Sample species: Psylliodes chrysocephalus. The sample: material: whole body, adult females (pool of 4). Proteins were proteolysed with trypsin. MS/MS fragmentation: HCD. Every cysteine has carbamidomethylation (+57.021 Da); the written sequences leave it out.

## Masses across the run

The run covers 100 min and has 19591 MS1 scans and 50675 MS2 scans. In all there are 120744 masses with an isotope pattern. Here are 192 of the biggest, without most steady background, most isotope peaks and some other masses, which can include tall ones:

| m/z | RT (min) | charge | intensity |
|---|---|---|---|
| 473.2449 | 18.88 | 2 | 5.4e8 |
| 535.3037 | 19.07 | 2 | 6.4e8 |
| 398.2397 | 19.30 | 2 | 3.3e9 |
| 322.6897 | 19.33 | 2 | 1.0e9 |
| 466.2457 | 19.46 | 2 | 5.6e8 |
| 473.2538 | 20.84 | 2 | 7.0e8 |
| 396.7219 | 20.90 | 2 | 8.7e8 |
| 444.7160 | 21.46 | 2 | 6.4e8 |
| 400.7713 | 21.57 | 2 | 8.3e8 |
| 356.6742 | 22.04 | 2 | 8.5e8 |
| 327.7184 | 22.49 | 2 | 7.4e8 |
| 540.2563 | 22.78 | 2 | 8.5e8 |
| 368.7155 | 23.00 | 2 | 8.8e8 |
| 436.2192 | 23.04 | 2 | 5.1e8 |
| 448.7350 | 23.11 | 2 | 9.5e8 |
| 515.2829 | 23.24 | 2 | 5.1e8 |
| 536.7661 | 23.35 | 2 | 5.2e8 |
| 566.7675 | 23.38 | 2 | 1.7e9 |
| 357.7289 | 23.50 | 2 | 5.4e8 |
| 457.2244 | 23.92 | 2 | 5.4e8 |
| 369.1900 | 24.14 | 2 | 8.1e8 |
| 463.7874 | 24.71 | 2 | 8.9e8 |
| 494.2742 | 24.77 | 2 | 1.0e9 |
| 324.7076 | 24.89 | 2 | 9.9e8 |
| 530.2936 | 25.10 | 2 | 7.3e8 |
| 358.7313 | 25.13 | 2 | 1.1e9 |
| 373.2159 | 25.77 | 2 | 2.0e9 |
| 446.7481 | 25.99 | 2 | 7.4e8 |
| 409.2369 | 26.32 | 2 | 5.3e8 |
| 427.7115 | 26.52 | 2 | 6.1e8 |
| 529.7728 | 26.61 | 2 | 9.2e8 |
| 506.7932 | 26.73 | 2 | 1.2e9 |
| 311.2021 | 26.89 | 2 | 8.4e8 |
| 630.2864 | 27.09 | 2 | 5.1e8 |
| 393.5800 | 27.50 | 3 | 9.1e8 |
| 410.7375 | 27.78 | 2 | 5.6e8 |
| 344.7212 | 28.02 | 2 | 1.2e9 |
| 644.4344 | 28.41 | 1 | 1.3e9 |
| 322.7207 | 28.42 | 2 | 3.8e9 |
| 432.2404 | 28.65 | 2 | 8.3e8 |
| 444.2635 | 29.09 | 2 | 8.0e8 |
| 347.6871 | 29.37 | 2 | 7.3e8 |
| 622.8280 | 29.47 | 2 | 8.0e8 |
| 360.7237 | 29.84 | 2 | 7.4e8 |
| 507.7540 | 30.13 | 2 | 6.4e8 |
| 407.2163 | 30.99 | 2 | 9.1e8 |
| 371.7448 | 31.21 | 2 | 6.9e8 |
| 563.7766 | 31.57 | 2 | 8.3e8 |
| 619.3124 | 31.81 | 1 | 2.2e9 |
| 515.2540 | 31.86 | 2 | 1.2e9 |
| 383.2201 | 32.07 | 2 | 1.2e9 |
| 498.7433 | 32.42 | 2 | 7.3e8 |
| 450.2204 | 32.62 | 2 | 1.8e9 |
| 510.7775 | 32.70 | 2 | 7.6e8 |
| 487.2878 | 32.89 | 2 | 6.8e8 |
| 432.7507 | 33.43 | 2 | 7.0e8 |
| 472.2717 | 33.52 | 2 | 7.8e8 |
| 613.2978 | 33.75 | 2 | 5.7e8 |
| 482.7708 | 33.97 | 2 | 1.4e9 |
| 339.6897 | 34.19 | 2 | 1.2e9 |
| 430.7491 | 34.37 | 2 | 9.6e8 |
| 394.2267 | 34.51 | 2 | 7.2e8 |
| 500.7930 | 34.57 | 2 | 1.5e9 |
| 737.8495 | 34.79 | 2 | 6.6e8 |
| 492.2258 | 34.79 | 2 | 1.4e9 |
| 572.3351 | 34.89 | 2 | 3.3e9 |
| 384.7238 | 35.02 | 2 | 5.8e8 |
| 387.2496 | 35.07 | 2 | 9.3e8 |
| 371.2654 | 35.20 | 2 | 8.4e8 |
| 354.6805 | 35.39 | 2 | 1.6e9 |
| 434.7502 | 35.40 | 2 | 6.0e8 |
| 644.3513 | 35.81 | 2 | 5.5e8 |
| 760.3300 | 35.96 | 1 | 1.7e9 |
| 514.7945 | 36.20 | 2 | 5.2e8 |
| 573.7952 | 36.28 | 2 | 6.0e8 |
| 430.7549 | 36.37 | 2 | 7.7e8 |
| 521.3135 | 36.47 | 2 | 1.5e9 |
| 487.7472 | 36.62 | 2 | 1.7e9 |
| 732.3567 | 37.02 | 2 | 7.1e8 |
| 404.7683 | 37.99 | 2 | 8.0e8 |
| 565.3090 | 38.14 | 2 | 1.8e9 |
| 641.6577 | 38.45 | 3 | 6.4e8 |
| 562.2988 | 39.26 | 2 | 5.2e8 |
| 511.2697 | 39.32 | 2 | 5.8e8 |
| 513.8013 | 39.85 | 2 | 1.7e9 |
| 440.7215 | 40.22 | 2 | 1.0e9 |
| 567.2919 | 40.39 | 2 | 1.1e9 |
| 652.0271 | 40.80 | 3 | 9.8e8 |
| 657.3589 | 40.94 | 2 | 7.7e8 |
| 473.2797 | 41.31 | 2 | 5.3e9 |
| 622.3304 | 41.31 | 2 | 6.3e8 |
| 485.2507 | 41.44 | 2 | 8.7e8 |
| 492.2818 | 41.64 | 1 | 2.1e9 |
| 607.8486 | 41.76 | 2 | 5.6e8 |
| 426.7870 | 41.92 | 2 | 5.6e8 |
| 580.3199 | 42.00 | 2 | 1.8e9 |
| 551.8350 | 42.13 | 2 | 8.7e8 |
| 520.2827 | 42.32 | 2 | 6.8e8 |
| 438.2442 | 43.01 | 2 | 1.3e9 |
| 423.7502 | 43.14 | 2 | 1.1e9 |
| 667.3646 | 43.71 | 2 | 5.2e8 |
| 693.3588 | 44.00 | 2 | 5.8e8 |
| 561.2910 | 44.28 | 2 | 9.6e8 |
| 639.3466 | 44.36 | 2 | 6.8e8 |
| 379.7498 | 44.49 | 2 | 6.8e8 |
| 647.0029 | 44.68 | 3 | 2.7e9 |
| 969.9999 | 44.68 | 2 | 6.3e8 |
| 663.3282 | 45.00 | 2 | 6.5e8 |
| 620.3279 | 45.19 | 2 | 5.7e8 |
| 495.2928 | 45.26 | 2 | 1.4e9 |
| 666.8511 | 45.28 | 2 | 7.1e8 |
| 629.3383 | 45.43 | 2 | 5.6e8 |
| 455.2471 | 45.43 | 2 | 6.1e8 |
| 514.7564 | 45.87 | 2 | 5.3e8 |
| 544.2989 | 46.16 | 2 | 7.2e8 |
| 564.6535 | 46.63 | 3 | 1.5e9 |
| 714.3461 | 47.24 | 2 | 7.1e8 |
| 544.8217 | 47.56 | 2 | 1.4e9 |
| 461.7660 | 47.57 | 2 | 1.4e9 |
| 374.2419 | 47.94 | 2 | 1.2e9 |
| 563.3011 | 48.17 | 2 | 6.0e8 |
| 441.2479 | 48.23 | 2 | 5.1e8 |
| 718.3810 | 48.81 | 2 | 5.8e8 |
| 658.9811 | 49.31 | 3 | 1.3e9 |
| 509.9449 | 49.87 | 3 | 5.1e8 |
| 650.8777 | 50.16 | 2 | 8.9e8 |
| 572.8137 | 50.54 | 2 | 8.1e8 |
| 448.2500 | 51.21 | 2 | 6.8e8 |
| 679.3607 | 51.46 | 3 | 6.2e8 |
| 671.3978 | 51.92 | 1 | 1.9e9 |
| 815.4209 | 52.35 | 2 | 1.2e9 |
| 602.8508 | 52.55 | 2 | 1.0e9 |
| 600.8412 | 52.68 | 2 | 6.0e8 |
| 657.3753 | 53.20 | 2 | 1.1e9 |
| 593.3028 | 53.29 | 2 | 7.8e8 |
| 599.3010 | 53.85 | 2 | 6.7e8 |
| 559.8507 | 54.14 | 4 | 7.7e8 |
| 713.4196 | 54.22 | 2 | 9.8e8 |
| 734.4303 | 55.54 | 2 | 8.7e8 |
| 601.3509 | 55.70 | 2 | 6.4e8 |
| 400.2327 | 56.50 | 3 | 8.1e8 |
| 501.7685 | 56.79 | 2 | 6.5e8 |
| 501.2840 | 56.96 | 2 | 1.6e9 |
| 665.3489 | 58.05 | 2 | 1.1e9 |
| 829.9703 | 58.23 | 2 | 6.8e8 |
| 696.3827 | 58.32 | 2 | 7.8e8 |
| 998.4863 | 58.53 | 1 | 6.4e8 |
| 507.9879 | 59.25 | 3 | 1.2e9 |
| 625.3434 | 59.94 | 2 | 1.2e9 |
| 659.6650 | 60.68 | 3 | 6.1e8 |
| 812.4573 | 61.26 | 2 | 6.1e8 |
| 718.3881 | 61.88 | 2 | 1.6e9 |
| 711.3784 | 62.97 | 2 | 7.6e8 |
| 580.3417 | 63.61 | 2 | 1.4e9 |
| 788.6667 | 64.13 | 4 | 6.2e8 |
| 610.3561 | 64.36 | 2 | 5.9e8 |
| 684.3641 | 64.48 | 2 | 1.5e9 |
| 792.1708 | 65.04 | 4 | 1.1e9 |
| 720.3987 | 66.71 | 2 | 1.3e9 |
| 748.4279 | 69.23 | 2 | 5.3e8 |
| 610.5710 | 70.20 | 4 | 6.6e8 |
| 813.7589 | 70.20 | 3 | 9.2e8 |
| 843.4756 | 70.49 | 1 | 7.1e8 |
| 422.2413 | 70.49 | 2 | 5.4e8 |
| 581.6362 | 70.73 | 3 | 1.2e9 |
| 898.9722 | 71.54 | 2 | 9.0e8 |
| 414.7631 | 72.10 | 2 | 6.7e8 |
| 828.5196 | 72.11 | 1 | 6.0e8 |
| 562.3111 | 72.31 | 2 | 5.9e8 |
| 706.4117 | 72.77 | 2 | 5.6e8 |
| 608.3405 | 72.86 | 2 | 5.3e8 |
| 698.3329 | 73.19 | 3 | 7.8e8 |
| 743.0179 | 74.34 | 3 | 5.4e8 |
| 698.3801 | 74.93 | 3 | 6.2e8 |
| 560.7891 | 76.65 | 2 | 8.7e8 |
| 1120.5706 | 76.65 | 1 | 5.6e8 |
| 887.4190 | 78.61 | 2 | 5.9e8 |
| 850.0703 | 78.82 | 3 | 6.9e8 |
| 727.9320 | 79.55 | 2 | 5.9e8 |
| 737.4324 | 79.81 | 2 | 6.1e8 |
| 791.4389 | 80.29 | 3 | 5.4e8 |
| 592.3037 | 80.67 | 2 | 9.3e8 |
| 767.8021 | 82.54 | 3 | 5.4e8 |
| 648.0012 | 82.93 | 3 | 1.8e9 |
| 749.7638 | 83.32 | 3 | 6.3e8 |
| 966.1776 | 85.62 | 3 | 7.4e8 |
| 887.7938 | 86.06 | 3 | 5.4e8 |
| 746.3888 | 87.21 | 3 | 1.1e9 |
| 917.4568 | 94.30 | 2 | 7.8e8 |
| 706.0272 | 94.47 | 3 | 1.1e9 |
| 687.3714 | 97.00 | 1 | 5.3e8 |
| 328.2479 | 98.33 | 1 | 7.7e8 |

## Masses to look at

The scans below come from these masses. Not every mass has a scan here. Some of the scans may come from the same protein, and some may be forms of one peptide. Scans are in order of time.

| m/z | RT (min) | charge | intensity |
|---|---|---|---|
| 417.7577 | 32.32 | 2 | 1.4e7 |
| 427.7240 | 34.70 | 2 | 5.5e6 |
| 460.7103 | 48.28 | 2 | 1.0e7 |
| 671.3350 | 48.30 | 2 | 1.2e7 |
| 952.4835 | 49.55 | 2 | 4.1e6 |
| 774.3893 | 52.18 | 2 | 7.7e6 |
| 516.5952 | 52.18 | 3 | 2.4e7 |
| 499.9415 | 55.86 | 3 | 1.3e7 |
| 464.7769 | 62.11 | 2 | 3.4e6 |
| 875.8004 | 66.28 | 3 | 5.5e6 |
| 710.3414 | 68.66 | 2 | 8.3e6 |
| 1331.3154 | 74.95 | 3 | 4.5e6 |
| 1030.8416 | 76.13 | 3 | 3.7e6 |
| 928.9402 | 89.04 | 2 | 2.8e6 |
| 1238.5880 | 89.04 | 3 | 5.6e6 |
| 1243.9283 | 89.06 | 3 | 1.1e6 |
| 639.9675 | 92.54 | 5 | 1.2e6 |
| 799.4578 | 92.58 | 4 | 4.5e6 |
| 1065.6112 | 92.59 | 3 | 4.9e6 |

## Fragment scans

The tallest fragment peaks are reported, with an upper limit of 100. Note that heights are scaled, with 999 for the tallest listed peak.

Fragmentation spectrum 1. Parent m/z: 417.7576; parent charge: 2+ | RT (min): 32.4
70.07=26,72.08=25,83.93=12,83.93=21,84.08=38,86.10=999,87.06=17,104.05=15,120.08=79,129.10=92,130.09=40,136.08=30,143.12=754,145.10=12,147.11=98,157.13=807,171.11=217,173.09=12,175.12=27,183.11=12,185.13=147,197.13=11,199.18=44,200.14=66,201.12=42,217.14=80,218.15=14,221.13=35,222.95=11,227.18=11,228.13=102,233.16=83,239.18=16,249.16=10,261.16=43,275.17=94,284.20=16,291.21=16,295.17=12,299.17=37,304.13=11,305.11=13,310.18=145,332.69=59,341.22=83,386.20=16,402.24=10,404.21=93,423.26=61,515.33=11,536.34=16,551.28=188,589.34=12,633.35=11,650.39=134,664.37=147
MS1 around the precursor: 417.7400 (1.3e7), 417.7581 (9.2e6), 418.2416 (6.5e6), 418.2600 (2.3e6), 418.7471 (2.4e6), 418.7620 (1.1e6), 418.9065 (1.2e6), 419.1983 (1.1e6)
Peak identities: 84.08 = imm(K-NH3), 86.10 = imm(L/I), 87.06 = imm(N), 129.10 = y1-H2O+, 130.09 = y1-NH3+, 136.08 = imm(Y), 147.11 = y1+, 157.13 = a2+, 185.13 = b2+, 199.18 = int. LL-CO, 200.14 = int. IN-CO, 227.18 = int. LL, 228.13 = int. IN, 299.17 = b3+, 310.18 = y2+, 341.22 = int. INL, 423.26 = y3+, 536.34 = y4+, 650.39 = y5+
Proposed peptide: AINLLYK
Confidence in the match: 98%
From: Carbonic anhydrase (PSYICH_LOCUS5520, A0A9P0G997)

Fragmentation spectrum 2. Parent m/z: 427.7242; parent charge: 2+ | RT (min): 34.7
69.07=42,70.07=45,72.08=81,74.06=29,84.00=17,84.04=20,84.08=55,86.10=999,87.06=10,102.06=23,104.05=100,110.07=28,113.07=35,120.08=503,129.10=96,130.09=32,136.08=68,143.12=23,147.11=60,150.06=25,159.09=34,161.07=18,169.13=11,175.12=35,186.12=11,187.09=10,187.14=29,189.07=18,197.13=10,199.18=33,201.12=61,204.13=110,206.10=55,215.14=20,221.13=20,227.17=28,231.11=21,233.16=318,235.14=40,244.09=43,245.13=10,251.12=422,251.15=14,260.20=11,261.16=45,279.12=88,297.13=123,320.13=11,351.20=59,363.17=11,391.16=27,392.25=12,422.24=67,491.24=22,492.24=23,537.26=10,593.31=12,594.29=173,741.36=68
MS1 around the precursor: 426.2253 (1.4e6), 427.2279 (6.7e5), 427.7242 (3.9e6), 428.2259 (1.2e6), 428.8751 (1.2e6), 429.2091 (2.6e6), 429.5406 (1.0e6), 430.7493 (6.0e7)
Peak identities: 84.08 = imm(K-NH3), 86.10 = imm(L/I), 120.08 = imm(F), 129.10 = y1-H2O+, 130.09 = y1-NH3+, 147.11 = y1+, 186.12 = y2-H2O+, 204.13 = y2+, 233.16 = a2+, 244.09 = int. GDA, 261.16 = b2+, 320.13 = int. FGD, 351.20 = y3+, 391.16 = int. FGDA, 422.24 = y4+, 537.26 = y5+, 594.29 = y6+, 741.36 = y7+
Proposed peptide: IFGDAFGK
Confidence in the match: 99%
From: DnaJ homolog l(2)tid, mitochondrial (PSYICH_LOCUS7372, A0A9P0CVP0)

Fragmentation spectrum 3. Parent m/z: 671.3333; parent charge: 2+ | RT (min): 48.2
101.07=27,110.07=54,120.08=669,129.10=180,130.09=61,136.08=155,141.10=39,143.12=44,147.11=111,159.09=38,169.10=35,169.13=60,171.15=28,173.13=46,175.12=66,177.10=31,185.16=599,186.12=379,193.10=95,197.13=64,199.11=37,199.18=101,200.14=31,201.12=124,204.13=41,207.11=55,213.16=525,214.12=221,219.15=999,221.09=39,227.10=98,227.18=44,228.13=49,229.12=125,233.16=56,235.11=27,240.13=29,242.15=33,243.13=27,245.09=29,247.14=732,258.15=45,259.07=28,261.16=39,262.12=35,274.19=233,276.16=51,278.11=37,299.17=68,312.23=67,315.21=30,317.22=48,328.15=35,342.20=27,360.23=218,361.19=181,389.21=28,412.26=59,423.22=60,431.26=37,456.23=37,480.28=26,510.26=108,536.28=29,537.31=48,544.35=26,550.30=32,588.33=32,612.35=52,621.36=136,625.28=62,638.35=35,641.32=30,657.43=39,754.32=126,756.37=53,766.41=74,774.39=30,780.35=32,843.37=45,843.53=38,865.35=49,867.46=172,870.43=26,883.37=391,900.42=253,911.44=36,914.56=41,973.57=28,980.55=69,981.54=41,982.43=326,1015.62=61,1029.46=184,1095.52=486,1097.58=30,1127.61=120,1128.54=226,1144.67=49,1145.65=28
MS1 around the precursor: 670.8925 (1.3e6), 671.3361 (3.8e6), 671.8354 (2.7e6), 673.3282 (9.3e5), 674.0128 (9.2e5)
Peak identities: 120.08 = imm(F), 129.10 = y1-H2O+, 130.09 = y1-NH3+, 147.11 = y1+, 219.15 = a2+, 247.14 = b2+, 258.15 = y2-H2O+, 276.16 = y2+, 312.23 = int. VLV, 342.20 = int. LVE, 360.23 = b3+, 423.22 = y3+, 510.26 = y4+, 625.28 = y5+, 754.32 = y6+, 865.35 = y7-H2O+, 883.37 = y7+, 982.43 = y8+, 1095.52 = y9+
Proposed peptide: FVLVEEDSFEK
Confidence in the match: 99%
From: Carbonic anhydrase (PSYICH_LOCUS5520, A0A9P0G997)

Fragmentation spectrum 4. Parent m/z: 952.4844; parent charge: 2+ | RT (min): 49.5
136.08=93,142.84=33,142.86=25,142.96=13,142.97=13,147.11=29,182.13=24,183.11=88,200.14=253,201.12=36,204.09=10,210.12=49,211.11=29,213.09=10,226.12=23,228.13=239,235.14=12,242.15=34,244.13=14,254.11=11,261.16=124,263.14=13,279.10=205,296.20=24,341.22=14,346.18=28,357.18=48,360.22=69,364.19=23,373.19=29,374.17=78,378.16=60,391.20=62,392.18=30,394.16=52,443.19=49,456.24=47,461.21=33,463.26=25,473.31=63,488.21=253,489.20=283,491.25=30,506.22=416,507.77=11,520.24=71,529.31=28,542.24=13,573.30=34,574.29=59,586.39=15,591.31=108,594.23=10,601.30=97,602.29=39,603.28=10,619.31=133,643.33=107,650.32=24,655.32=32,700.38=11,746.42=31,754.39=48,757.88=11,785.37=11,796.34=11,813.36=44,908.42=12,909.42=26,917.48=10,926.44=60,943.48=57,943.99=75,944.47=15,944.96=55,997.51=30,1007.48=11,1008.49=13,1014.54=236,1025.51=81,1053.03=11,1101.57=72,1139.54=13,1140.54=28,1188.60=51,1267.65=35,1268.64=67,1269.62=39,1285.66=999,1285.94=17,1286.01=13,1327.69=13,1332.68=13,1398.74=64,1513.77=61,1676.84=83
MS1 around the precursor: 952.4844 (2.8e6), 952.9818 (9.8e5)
Peak identities: 136.08 = imm(Y), 147.11 = y1+, 200.14 = a2+, 210.12 = b2-H2O+, 211.11 = b2-NH3+, 228.13 = b2+, 244.13 = y2-NH3+, 261.16 = y2+, 279.10 = int. YD, 360.22 = y3+, 373.19 = b3-H2O+, 374.17 = b3-NH3+, 378.16 = int. VYD, 391.20 = b3+, 392.18 = int. YDI, 473.31 = y4+, 488.21 = b4-H2O+, 489.20 = b4-NH3+, 491.25 = int. VYDI, 506.22 = b4+, 507.77 = y9++, 542.24 = int. PGNCI, 586.39 = y5+, 591.31 = a5+, 601.30 = b5-H2O+, 619.31 = b5+, 643.33 = y12++, 655.32 = int. PGNCIL, 746.42 = y6+, 785.37 = b7-H2O+, 917.48 = y8+, 943.48 = precursor-H2O++, 943.99 = precursor-H2O++ 13C, 997.51 = y9-NH3+, 1014.54 = y9+, 1101.57 = y10+, 1140.54 = b11-H2O+, 1188.60 = y11+, 1267.65 = y12-H2O+, 1268.64 = y12-NH3+, 1285.66 = y12+, 1398.74 = y13+, 1513.77 = y14+, 1676.84 = y15+
Proposed peptide: QVYDIPSSPGNCILVNK
Confidence in the match: 99%
From: PurE domain-containing protein (PSYICH_LOCUS7516, A0A9P0GA29)

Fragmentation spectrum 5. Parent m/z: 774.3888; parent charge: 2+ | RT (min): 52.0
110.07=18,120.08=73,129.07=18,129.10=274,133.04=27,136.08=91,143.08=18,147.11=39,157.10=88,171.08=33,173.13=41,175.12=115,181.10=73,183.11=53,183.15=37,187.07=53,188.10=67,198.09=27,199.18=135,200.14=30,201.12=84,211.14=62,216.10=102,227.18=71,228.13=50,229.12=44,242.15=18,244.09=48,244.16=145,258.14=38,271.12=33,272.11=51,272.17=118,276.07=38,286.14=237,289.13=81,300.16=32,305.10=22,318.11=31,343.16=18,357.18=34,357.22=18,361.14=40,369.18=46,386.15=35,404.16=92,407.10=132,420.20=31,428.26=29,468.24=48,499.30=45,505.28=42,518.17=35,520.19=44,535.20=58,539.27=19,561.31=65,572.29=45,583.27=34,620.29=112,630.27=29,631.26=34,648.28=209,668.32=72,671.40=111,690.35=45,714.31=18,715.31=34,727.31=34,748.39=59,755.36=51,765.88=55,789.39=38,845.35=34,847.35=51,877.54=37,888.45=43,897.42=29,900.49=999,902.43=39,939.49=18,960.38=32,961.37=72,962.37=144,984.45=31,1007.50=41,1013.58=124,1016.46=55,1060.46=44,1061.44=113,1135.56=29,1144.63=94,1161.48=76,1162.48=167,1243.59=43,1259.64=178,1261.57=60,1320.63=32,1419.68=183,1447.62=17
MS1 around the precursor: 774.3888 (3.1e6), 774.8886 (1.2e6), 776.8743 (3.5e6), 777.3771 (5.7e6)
Peak identities: 133.04 = imm(C(cam)), 175.12 = y1+, 271.12 = b2-H2O+, 272.11 = b2-NH3+, 289.13 = b2+, 386.15 = b3-H2O+, 404.16 = b3+, 407.10 = int. CDM, 518.17 = b4-NH3+, 520.19 = int. CDMI, 535.20 = b4+, 561.31 = y4+, 620.29 = a5+, 630.27 = b5-H2O+, 631.26 = b5-NH3+, 648.28 = b5+, 690.35 = y5+, 727.31 = b6-H2O+, 765.88 = precursor-NH3++, 900.49 = y7+, 1013.58 = y8+, 1144.63 = y9+, 1259.64 = y10+, 1419.68 = y11+
Proposed peptide: KCDMIPIEWVTR
Confidence in the match: 99%
From: PurE domain-containing protein (PSYICH_LOCUS7516, A0A9P0GA29)
Looks chimeric with: VGEVTVDMMYGGMR (2+, m/z 772.85): 157.10 = b2+, 286.14 = b3+, 420.20 = y4+, 583.27 = y5+, 714.31 = y6+, 845.35 = y7+

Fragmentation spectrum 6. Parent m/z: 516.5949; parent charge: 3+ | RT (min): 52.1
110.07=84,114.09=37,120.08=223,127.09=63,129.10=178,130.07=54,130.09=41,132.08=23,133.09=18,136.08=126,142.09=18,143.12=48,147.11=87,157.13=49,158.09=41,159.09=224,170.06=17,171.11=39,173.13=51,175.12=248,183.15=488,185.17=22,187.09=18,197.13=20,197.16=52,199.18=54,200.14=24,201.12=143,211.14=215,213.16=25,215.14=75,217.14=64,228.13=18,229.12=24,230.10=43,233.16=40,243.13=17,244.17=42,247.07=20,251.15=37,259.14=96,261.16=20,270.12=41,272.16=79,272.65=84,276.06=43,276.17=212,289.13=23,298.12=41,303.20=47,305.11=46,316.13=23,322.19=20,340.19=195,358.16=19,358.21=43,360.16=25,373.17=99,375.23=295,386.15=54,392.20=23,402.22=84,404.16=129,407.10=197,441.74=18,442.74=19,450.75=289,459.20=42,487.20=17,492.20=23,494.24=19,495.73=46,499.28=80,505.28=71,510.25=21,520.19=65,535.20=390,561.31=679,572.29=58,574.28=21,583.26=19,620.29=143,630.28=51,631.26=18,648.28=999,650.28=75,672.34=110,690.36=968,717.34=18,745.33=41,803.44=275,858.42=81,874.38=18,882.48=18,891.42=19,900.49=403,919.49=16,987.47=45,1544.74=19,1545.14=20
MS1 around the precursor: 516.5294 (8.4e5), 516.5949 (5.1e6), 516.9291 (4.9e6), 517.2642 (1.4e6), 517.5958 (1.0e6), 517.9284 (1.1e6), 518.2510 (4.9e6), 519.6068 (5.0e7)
Same neutral mass as scan 5, at another charge and at about the same time. The peaks in common include that scan's b2+, b3+, b4+, b5+, y1+, y4+, y5+ and y7+.
Peak identities: 158.09 = y1-NH3+, 159.09 = imm(W), 173.13 = int. VT-CO, 175.12 = y1+, 183.15 = int. IP-CO, 201.12 = int. VT, 211.14 = int. IP, 215.14 = int. IE-CO, 243.13 = int. IE, 247.07 = int. DM, 259.14 = y2-NH3+, 272.65 = y4-NH3++, 276.06 = int. CD, 276.17 = y2+, 289.13 = b2+, 316.13 = b5-NH3++, 340.19 = int. PIE, 358.21 = y3-NH3+, 360.16 = int. DMI, 373.17 = b6++, 375.23 = y3+, 386.15 = b3-H2O+, 404.16 = b3+, 407.10 = int. CDM, 441.74 = y7-H2O++, 450.75 = y7++, 494.24 = b8++, 520.19 = int. CDMI, 535.20 = b4+, 561.31 = y4+, 620.29 = a5+, 630.28 = b5-H2O+, 648.28 = b5+, 672.34 = y5-H2O+, 690.36 = y5+, 717.34 = a6+, 745.33 = b6+, 803.44 = y6+, 858.42 = b7+, 882.48 = y7-H2O+, 900.49 = y7+, 987.47 = b8+
Proposed peptide: KCDMIPIEWVTR
Confidence in the match: 99%
From: PurE domain-containing protein (PSYICH_LOCUS7516, A0A9P0GA29)

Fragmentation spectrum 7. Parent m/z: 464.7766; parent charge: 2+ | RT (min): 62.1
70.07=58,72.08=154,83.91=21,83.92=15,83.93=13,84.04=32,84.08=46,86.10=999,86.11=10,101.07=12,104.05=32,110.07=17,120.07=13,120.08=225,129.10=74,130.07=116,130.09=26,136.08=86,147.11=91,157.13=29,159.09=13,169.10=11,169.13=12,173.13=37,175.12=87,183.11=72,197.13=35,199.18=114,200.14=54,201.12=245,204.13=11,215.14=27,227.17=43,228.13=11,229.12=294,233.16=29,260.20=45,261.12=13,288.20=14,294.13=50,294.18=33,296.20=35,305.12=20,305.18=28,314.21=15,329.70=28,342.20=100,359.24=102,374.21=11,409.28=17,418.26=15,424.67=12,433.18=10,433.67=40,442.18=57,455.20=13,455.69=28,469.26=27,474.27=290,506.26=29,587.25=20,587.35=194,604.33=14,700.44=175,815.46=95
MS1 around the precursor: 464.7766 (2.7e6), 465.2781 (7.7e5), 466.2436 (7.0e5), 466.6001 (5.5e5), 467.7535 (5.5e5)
Peak identities: 86.10 = imm(L/I), 175.12 = y1+, 199.18 = int. LL-CO, 201.12 = a2+, 227.17 = int. LL, 229.12 = b2+, 288.20 = y2+, 294.18 = y5++, 314.21 = a3+, 342.20 = b3+, 359.24 = y3+, 474.27 = y4+, 587.35 = y5+, 700.44 = y6+, 815.46 = y7+
Proposed peptide: LDLLDAIR
Confidence in the match: 99%
From: DnaJ homolog l(2)tid, mitochondrial (PSYICH_LOCUS7372, A0A9P0CVP0)

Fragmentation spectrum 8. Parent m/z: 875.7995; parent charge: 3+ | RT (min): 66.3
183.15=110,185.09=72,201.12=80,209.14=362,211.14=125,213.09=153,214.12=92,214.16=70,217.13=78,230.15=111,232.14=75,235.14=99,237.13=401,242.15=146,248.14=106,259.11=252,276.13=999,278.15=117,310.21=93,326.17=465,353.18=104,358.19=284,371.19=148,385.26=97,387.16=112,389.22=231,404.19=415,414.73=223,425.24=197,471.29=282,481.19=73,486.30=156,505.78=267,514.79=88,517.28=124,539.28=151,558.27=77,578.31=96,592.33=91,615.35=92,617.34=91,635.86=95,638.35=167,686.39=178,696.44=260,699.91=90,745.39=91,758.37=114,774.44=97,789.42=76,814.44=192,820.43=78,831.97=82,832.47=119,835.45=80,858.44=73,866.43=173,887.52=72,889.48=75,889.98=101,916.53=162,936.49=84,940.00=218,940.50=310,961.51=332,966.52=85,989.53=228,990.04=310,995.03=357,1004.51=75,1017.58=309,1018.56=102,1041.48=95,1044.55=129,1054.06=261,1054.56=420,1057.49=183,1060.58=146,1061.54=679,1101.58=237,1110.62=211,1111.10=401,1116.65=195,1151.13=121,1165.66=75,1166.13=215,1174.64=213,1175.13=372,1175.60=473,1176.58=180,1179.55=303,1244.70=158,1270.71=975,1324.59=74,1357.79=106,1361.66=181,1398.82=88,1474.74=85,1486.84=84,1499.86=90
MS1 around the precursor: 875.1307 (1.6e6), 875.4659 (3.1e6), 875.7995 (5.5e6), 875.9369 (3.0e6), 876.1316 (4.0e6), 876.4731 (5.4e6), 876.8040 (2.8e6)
Peak identities: 235.14 = y4-NH3++, 248.14 = a2+, 259.11 = b2-NH3+, 276.13 = b2+, 310.21 = int. PLV, 353.18 = int. QLE-H2O, 371.19 = int. QLE, 385.26 = y3+, 387.16 = b3-NH3+, 404.19 = b3+, 486.30 = y4+, 517.28 = b4+, 615.35 = y5+, 635.86 = y11++, 686.39 = y6+, 699.91 = y12++, 745.39 = b6+, 814.44 = y7+, 831.97 = y14++, 832.47 = y14++ 13C, 889.48 = y15++, 889.98 = y15++ 13C, 940.00 = y16++, 940.50 = y16++ 13C, 961.51 = y8+, 989.53 = y17++, 990.04 = y17++ 13C, 1054.06 = y18++, 1054.56 = y18++ 13C, 1060.58 = y9+, 1101.58 = y19-H2O++, 1110.62 = y19++, 1166.13 = y20-NH3++, 1174.64 = y20++, 1270.71 = y11+, 1398.82 = y12+, 1499.86 = y13+
Proposed peptide: FQQLEVTDYTKPLVFQAETPLR with an M+2 precursor
Confidence in the match: 99%
From: Carbonic anhydrase (PSYICH_LOCUS5520, A0A9P0G997)

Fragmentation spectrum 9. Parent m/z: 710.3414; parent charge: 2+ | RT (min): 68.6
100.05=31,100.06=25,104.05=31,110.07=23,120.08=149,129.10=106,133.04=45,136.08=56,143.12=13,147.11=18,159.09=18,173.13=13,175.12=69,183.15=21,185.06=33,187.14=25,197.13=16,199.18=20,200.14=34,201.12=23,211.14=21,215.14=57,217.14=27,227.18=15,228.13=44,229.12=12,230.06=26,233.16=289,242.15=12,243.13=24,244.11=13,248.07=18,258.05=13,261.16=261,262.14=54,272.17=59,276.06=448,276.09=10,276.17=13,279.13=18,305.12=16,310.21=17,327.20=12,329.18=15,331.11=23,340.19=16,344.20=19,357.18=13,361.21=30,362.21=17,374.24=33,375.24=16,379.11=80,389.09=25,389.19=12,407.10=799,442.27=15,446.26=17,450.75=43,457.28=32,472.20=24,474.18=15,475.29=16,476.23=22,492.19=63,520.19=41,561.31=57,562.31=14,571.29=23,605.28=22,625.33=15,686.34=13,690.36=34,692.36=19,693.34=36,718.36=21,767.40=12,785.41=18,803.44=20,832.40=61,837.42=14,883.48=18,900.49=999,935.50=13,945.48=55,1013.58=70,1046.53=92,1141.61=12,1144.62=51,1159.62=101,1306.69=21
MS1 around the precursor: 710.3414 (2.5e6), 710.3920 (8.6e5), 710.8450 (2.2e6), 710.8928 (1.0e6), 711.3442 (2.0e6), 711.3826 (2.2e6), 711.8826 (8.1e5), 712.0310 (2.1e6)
Against scan 6, this peptide measures about 128.09 Da lighter. The peaks in common include that scan's y1+, y2+, y3+, y4+, y5+, y6+, y7+ and y7++. Moved by the same mass: scan 6's b3+ to 276.06 (b2+ here), b4+ to 407.10 (b3+ here), b5+ to 520.19 (b4+ here).
Peak identities: 104.05 = imm(M), 133.04 = a1+, 159.09 = imm(W), 173.13 = int. VT-CO, 175.12 = y1+, 183.15 = int. IP-CO, 201.12 = int. VT, 211.14 = int. IP, 215.14 = int. IE-CO, 243.13 = int. IE, 248.07 = a2+, 258.05 = b2-H2O+, 276.06 = b2+, 276.17 = y2+, 340.19 = int. PIE, 375.24 = y3+, 379.11 = a3+, 389.09 = b3-H2O+, 407.10 = b3+, 450.75 = y7++, 492.19 = a4+, 520.19 = b4+, 561.31 = y4+, 625.33 = int. PIEWV, 690.36 = y5+, 803.44 = y6+, 883.48 = y7-NH3+, 900.49 = y7+, 1013.58 = y8+, 1144.62 = y9+
Proposed peptide: CDMIPIEWVTR
Confidence in the match: 99%
From: PurE domain-containing protein (PSYICH_LOCUS7516, A0A9P0GA29)

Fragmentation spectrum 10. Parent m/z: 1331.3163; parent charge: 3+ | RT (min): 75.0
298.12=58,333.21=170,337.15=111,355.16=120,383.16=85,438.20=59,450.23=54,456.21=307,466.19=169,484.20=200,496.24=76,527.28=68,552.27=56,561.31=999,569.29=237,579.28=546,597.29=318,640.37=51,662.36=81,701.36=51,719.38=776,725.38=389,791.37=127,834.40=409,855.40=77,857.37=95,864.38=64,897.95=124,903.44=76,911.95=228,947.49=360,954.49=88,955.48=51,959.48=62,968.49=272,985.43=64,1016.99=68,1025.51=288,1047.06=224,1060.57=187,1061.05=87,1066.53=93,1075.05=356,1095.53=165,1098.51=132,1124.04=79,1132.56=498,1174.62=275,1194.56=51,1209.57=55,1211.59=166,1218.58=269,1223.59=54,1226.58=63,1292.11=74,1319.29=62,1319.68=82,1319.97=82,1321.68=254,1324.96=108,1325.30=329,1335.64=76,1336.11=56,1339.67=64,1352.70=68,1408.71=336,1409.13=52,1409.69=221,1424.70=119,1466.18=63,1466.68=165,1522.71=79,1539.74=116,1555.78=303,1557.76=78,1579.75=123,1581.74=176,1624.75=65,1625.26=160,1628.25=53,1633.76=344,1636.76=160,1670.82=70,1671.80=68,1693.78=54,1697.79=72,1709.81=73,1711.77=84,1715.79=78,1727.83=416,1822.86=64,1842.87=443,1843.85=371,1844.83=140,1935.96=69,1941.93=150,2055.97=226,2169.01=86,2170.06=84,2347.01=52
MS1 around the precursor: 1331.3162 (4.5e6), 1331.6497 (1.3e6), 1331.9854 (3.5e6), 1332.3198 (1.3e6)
Peak identities: none
Proposed peptide: unknown

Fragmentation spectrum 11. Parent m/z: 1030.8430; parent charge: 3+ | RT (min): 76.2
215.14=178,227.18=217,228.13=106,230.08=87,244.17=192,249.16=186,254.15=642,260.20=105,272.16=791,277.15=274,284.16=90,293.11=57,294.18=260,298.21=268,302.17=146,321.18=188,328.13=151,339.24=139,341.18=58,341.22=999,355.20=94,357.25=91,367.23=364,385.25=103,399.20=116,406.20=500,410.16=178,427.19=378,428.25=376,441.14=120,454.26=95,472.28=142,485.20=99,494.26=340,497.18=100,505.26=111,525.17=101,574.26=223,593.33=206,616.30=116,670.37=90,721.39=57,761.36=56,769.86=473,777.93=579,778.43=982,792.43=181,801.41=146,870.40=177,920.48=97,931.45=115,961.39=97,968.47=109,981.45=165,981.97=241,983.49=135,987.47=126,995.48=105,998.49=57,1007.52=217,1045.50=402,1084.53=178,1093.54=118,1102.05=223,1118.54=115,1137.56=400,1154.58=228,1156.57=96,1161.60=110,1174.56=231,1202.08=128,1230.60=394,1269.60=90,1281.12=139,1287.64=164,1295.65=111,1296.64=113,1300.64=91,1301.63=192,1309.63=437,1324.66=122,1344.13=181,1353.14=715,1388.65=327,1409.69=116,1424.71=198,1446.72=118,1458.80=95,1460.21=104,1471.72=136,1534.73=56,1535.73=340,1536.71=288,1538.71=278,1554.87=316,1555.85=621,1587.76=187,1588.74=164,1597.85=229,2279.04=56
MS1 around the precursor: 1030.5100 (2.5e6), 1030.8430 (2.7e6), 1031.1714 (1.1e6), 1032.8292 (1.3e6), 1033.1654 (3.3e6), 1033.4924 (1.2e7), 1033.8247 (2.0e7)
Peak identities: 244.17 = y2+, 254.15 = b3-H2O+, 272.16 = b3+, 284.16 = int. TIS-H2O, 302.17 = int. TIS, 341.22 = y3+, 357.25 = a4+, 367.23 = b4-H2O+, 385.25 = b4+, 428.25 = y4+, 454.26 = b5-H2O+, 472.28 = b5+, 670.37 = y6+, 801.41 = y7+, 1045.50 = y17++, 1093.54 = y18-NH3++, 1102.05 = y18++, 1137.56 = y19++, 1156.57 = y10-H2O+, 1174.56 = y10+, 1202.08 = y20++, 1230.60 = y21++, 1281.12 = y22++, 1287.64 = y11+, 1300.64 = y23-H2O++, 1309.63 = y23++, 1344.13 = y24-H2O++, 1353.14 = y24++, 1409.69 = y25++, 1424.71 = y12+, 1460.21 = y26++, 1587.76 = y13+
Proposed peptide: AVTISGTGEAITQCIYHICNVMLESPPK with an M+1 precursor
Confidence in the match: 99%
From: K Homology domain-containing protein (PSYICH_LOCUS3038, A0A9P0CK32)

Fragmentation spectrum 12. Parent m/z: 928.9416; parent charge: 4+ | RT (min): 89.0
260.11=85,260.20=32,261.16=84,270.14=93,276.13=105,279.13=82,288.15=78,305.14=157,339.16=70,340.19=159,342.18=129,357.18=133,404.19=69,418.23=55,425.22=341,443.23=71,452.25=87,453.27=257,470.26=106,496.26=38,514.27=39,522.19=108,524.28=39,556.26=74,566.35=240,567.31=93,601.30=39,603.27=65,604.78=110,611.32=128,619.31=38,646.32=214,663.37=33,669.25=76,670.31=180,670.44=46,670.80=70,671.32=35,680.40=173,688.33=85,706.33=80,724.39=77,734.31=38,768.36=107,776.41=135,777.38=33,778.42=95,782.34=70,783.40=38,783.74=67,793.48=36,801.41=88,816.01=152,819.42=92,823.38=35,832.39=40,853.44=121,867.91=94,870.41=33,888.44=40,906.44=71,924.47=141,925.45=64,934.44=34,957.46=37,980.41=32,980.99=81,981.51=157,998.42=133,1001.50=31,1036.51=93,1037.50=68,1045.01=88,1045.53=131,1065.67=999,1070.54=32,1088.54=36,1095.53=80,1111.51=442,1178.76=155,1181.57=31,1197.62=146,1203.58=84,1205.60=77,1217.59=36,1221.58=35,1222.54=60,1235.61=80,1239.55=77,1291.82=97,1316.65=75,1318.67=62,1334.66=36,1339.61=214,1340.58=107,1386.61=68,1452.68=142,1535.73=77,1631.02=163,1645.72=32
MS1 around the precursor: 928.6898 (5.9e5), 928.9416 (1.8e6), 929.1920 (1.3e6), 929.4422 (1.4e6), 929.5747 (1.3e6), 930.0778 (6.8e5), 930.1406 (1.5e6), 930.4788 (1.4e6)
Peak identities: 270.14 = b3-H2O+, 288.15 = b3+, 305.14 = y3+, 357.18 = b4-H2O+, 418.23 = y4+, 470.26 = b5-H2O+, 646.32 = y6+, 688.33 = b7-H2O+, 706.33 = b7+, 801.41 = b8-H2O+, 819.42 = b8+, 870.41 = y16-NH3++, 888.44 = y8+, 906.44 = b9+, 934.44 = y17-NH3++, 957.46 = y9-H2O+, 1088.54 = b11-H2O+, 1217.59 = b12-H2O+, 1235.61 = b12+
Proposed peptide: SLSSLSMISSIEWMQFQPPAEHSYSELPMLTAN with an M+1 precursor
Confidence in the match: 80%
From: Cytochrome c oxidase subunit 1 (cox1, A0A3G1GS55), if the peptide is right

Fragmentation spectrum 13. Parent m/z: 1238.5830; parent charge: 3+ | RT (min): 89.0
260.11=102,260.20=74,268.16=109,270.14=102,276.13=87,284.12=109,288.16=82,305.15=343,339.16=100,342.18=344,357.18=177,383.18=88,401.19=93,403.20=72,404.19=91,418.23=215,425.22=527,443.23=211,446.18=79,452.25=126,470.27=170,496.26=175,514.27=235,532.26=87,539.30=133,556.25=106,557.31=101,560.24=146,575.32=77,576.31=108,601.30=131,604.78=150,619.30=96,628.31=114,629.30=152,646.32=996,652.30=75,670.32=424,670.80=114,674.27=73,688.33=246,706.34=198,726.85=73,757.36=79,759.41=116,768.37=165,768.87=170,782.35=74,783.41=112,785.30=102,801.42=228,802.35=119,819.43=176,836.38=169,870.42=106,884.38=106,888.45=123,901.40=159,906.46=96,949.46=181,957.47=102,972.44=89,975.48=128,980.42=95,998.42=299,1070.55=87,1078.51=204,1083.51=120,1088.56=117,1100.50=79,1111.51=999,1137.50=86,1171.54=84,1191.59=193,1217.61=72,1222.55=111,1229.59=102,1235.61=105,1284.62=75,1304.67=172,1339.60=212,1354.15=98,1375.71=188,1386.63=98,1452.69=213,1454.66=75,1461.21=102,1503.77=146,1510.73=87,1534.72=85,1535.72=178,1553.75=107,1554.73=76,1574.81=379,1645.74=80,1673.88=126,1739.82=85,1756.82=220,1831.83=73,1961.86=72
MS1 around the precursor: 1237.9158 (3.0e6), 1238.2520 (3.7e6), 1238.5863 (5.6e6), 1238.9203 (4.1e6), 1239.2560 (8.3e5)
Peak identities: 270.14 = b3-H2O+, 288.16 = b3+, 305.15 = y3+, 342.18 = int. LPM, 357.18 = b4-H2O+, 404.19 = int. QFQ, 418.23 = y4+, 443.23 = int. PMLT, 446.18 = int. WMQ, 470.27 = b5-H2O+, 514.27 = int. PMLTA, 628.31 = y6-H2O+, 629.30 = y6-NH3+, 646.32 = y6+, 688.33 = b7-H2O+, 706.34 = b7+, 759.41 = y7+, 801.42 = b8-H2O+, 819.43 = b8+, 888.45 = y8+, 906.46 = b9+, 957.47 = y9-H2O+, 975.48 = y9+, 1088.56 = b11-H2O+, 1137.50 = y20-NH3++, 1217.61 = b12-H2O+, 1235.61 = b12+, 1534.72 = b14-H2O+, 1535.72 = b14-H2O+ 13C, 1756.82 = y16+
Proposed peptide: SLSSLSMISSIEWMQFQPPAEHSYSELPMLTAN with an M+2 precursor
Confidence in the match: 70%
Also possible: SLSSLSMISSIEWMQFQ[Deamidated]PPAEHSYSELPMLTAN with an M+1 precursor - 10%; SLSSLSMISSIEWMQ[Deamidated]FQPPAEHSYSELPMLTAN with an M+1 precursor - 10%
Deamidation and a 13C precursor both add about 1 Da.
From: Cytochrome c oxidase subunit 1 (cox1, A0A3G1GS55)

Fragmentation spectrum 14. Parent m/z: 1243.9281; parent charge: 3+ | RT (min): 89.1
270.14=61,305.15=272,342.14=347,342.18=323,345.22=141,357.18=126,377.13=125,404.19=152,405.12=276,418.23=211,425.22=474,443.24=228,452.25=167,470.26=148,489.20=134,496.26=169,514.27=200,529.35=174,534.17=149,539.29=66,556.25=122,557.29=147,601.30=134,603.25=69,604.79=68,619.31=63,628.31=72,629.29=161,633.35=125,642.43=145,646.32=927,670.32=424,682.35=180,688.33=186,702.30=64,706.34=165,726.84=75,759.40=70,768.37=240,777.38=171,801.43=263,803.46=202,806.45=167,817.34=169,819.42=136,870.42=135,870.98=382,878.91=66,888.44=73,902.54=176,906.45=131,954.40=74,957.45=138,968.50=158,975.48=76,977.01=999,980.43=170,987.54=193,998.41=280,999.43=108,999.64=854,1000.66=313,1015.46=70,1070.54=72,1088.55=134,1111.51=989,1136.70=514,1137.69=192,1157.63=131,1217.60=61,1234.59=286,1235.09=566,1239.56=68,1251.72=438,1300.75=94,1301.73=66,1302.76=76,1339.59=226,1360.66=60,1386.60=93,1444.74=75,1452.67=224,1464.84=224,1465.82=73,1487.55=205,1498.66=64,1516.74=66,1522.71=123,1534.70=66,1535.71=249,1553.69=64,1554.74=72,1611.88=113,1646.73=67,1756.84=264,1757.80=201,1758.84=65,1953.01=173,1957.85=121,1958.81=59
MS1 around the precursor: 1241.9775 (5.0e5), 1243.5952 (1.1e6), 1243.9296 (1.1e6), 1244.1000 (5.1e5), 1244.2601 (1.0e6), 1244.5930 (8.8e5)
Peak identities: 270.14 = b3-H2O+, 305.15 = y3+, 342.18 = int. LPM, 357.18 = b4-H2O+, 404.19 = int. QFQ, 418.23 = y4+, 470.26 = b5-H2O+, 514.27 = int. PMLTA, 557.29 = b6-H2O+, 628.31 = y6-H2O+, 629.29 = y6-NH3+, 646.32 = y6+, 688.33 = b7-H2O+, 706.34 = b7+, 759.40 = y7+, 801.43 = b8-H2O+, 819.42 = b8+, 870.42 = y16-NH3++, 878.91 = y16++, 888.44 = y8+, 906.45 = b9+, 957.45 = y9-H2O+, 975.48 = y9+, 1088.55 = b11-H2O+, 1217.60 = b12-H2O+, 1646.73 = b29-H2O++, 1756.84 = y16+
Proposed peptide: SLSSLSMISSIEWM[Oxidation]QFQPPAEHSYSELPMLTAN with an M+2 precursor
Confidence in the match: 85%
From: Cytochrome c oxidase subunit 1 (cox1, A0A3G1GS55)

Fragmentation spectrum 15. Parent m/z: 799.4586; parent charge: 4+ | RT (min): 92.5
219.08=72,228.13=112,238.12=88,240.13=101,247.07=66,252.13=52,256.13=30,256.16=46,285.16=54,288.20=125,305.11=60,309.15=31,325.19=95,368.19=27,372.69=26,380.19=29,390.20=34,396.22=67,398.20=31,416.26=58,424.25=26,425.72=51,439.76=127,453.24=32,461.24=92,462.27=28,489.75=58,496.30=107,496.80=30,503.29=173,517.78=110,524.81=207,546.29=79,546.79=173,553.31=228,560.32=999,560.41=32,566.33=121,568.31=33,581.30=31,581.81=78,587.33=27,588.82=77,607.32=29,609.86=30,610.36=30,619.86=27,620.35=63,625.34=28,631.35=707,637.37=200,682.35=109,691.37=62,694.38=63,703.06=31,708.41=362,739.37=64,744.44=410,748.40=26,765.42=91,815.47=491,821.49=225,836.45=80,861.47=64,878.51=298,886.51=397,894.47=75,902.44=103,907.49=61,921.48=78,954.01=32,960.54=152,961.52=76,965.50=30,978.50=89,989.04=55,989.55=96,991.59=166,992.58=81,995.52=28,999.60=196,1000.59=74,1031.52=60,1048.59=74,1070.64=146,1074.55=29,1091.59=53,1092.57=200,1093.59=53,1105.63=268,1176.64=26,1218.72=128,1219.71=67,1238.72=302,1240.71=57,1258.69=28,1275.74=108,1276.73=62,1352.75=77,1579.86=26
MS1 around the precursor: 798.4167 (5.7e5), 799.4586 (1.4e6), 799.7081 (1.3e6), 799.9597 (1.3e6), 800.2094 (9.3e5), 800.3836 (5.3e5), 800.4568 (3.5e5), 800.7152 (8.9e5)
Peak identities: 228.13 = int. LN, 238.12 = int. GPT-H2O, 240.13 = int. PAA, 256.13 = int. GPT, 285.16 = int. GLN, 288.20 = y2+, 325.19 = b3+, 396.22 = b4+, 416.26 = y3+, 424.25 = int. PAALA, 453.24 = b5+, 503.29 = y4+, 560.32 = y5+, 566.33 = b6+, 619.86 = y13++, 620.35 = b7-NH3+, 631.35 = y6+, 637.37 = b7+, 691.37 = b8-NH3+, 708.41 = b8+, 744.44 = y7+, 815.47 = y8+, 821.49 = b9+, 878.51 = b10+, 886.51 = y9+, 960.54 = y21++, 989.04 = y22++, 991.59 = b11+, 999.60 = y10+, 1070.64 = y11+, 1105.63 = b13+, 1218.72 = b14+, 1238.72 = y13+, 1275.74 = b15+, 1352.75 = y14+
Proposed peptide: NPLAGLAALGLGGLGPTAAGGLNPAALAALAGSQLR
Confidence in the match: 99%
From: K Homology domain-containing protein (PSYICH_LOCUS3038, A0A9P0CK32)

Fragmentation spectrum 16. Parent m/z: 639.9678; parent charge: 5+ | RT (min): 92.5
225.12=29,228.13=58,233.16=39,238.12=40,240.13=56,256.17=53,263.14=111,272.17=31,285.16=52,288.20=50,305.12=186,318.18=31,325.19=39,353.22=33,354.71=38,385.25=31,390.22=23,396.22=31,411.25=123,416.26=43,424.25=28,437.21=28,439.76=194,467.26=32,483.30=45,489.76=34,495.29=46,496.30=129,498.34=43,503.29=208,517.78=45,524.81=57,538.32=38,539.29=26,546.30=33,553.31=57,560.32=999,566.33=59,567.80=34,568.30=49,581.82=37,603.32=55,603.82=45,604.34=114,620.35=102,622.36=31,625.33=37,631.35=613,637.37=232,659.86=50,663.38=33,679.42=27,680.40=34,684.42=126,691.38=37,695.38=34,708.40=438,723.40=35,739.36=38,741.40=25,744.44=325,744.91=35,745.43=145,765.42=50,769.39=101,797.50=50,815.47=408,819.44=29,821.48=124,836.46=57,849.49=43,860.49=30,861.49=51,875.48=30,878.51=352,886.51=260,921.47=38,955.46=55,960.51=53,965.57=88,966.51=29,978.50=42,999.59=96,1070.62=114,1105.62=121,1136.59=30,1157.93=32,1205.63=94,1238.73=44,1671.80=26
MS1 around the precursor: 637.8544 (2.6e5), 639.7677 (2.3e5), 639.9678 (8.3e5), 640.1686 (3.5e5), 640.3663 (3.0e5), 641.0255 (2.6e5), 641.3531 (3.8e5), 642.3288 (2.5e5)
Peak identities: 228.13 = int. LN, 240.13 = int. PAA, 256.17 = int. LAA, 285.16 = int. GLN, 288.20 = y2+, 325.19 = b3+, 353.22 = int. PAAL, 396.22 = b4+, 416.26 = y3+, 424.25 = int. PAALA, 495.29 = int. PAALAA, 503.29 = y4+, 560.32 = y5+, 566.33 = b6+, 620.35 = b7-NH3+, 631.35 = y6+, 637.37 = b7+, 691.38 = b8-NH3+, 708.40 = b8+, 744.44 = y7+, 815.47 = y8+, 821.48 = b9+, 860.49 = b10-H2O+, 861.49 = y19++, 878.51 = b10+, 886.51 = y9+, 999.59 = y10+, 1070.62 = y11+, 1105.62 = b13+, 1238.73 = y13+
Proposed peptide: NPLAGLAALGLGGLGPTAAGGLNPAALAALAGSQLR with an M+1 precursor
Confidence in the match: 98%
From: K Homology domain-containing protein (PSYICH_LOCUS3038, A0A9P0CK32)

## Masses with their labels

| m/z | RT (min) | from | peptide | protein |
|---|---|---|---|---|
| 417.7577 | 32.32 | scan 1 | AINLLYK | Carbonic anhydrase (A0A9P0G997) |
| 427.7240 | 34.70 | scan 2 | IFGDAFGK | DnaJ homolog l(2)tid, mitochondrial (A0A9P0CVP0) |
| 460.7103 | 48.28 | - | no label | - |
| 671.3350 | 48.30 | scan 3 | FVLVEEDSFEK | Carbonic anhydrase (A0A9P0G997) |
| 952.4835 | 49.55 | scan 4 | QVYDIPSSPGNCILVNK | PurE domain-containing protein (A0A9P0GA29) |
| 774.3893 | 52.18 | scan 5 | KCDMIPIEWVTR | PurE domain-containing protein (A0A9P0GA29) |
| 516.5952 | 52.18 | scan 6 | KCDMIPIEWVTR | PurE domain-containing protein (A0A9P0GA29) |
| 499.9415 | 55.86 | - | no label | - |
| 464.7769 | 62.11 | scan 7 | LDLLDAIR | DnaJ homolog l(2)tid, mitochondrial (A0A9P0CVP0) |
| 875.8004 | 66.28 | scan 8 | FQQLEVTDYTKPLVFQAETPLR with an M+2 precursor | Carbonic anhydrase (A0A9P0G997) |
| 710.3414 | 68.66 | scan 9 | CDMIPIEWVTR | PurE domain-containing protein (A0A9P0GA29) |
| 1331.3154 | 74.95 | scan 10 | no label | - |
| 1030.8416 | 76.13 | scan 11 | AVTISGTGEAITQCIYHICNVMLESPPK with an M+1 precursor | K Homology domain-containing protein (A0A9P0CK32) |
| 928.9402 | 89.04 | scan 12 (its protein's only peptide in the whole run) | SLSSLSMISSIEWMQFQPPAEHSYSELPMLTAN with an M+1 precursor (uncertain) | cox1, if the peptide is right (rests on one peptide) |
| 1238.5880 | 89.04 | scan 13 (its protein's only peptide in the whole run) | SLSSLSMISSIEWMQFQPPAEHSYSELPMLTAN with an M+2 precursor (uncertain) | cox1 (rests on one peptide) |
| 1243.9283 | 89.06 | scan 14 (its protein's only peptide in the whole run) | SLSSLSMISSIEWM[Oxidation]QFQPPAEHSYSELPMLTAN with an M+2 precursor | cox1 (rests on one peptide) |
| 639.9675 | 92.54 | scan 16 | NPLAGLAALGLGGLGPTAAGGLNPAALAALAGSQLR with an M+1 precursor | K Homology domain-containing protein (A0A9P0CK32) |
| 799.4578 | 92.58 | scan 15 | NPLAGLAALGLGGLGPTAAGGLNPAALAALAGSQLR | K Homology domain-containing protein (A0A9P0CK32) |
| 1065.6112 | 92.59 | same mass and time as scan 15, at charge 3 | NPLAGLAALGLGGLGPTAAGGLNPAALAALAGSQLR | K Homology domain-containing protein (A0A9P0CK32) |

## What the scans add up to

- Scans 1, 3 and 8: 3 peptides of Carbonic anhydrase (PSYICH_LOCUS5520, A0A9P0G997). These scans cover residues 107-113, 145-166 and 235-245 of its 255 residues.
- Scans 2 and 7: 2 peptides of DnaJ homolog l(2)tid, mitochondrial (PSYICH_LOCUS7372, A0A9P0CVP0). These scans cover residues 182-189 and 459-466 of its 537 residues.
- Scans 4, 5, 6 and 9: 3 peptides of PurE domain-containing protein (PSYICH_LOCUS7516, A0A9P0GA29). These scans cover residues 26-42 and 96-107 of its 426 residues.
- Scans 11, 15 and 16: 2 peptides of K Homology domain-containing protein (PSYICH_LOCUS3038, A0A9P0CK32). These scans cover residues 148-175 and 219-254 of its 451 residues.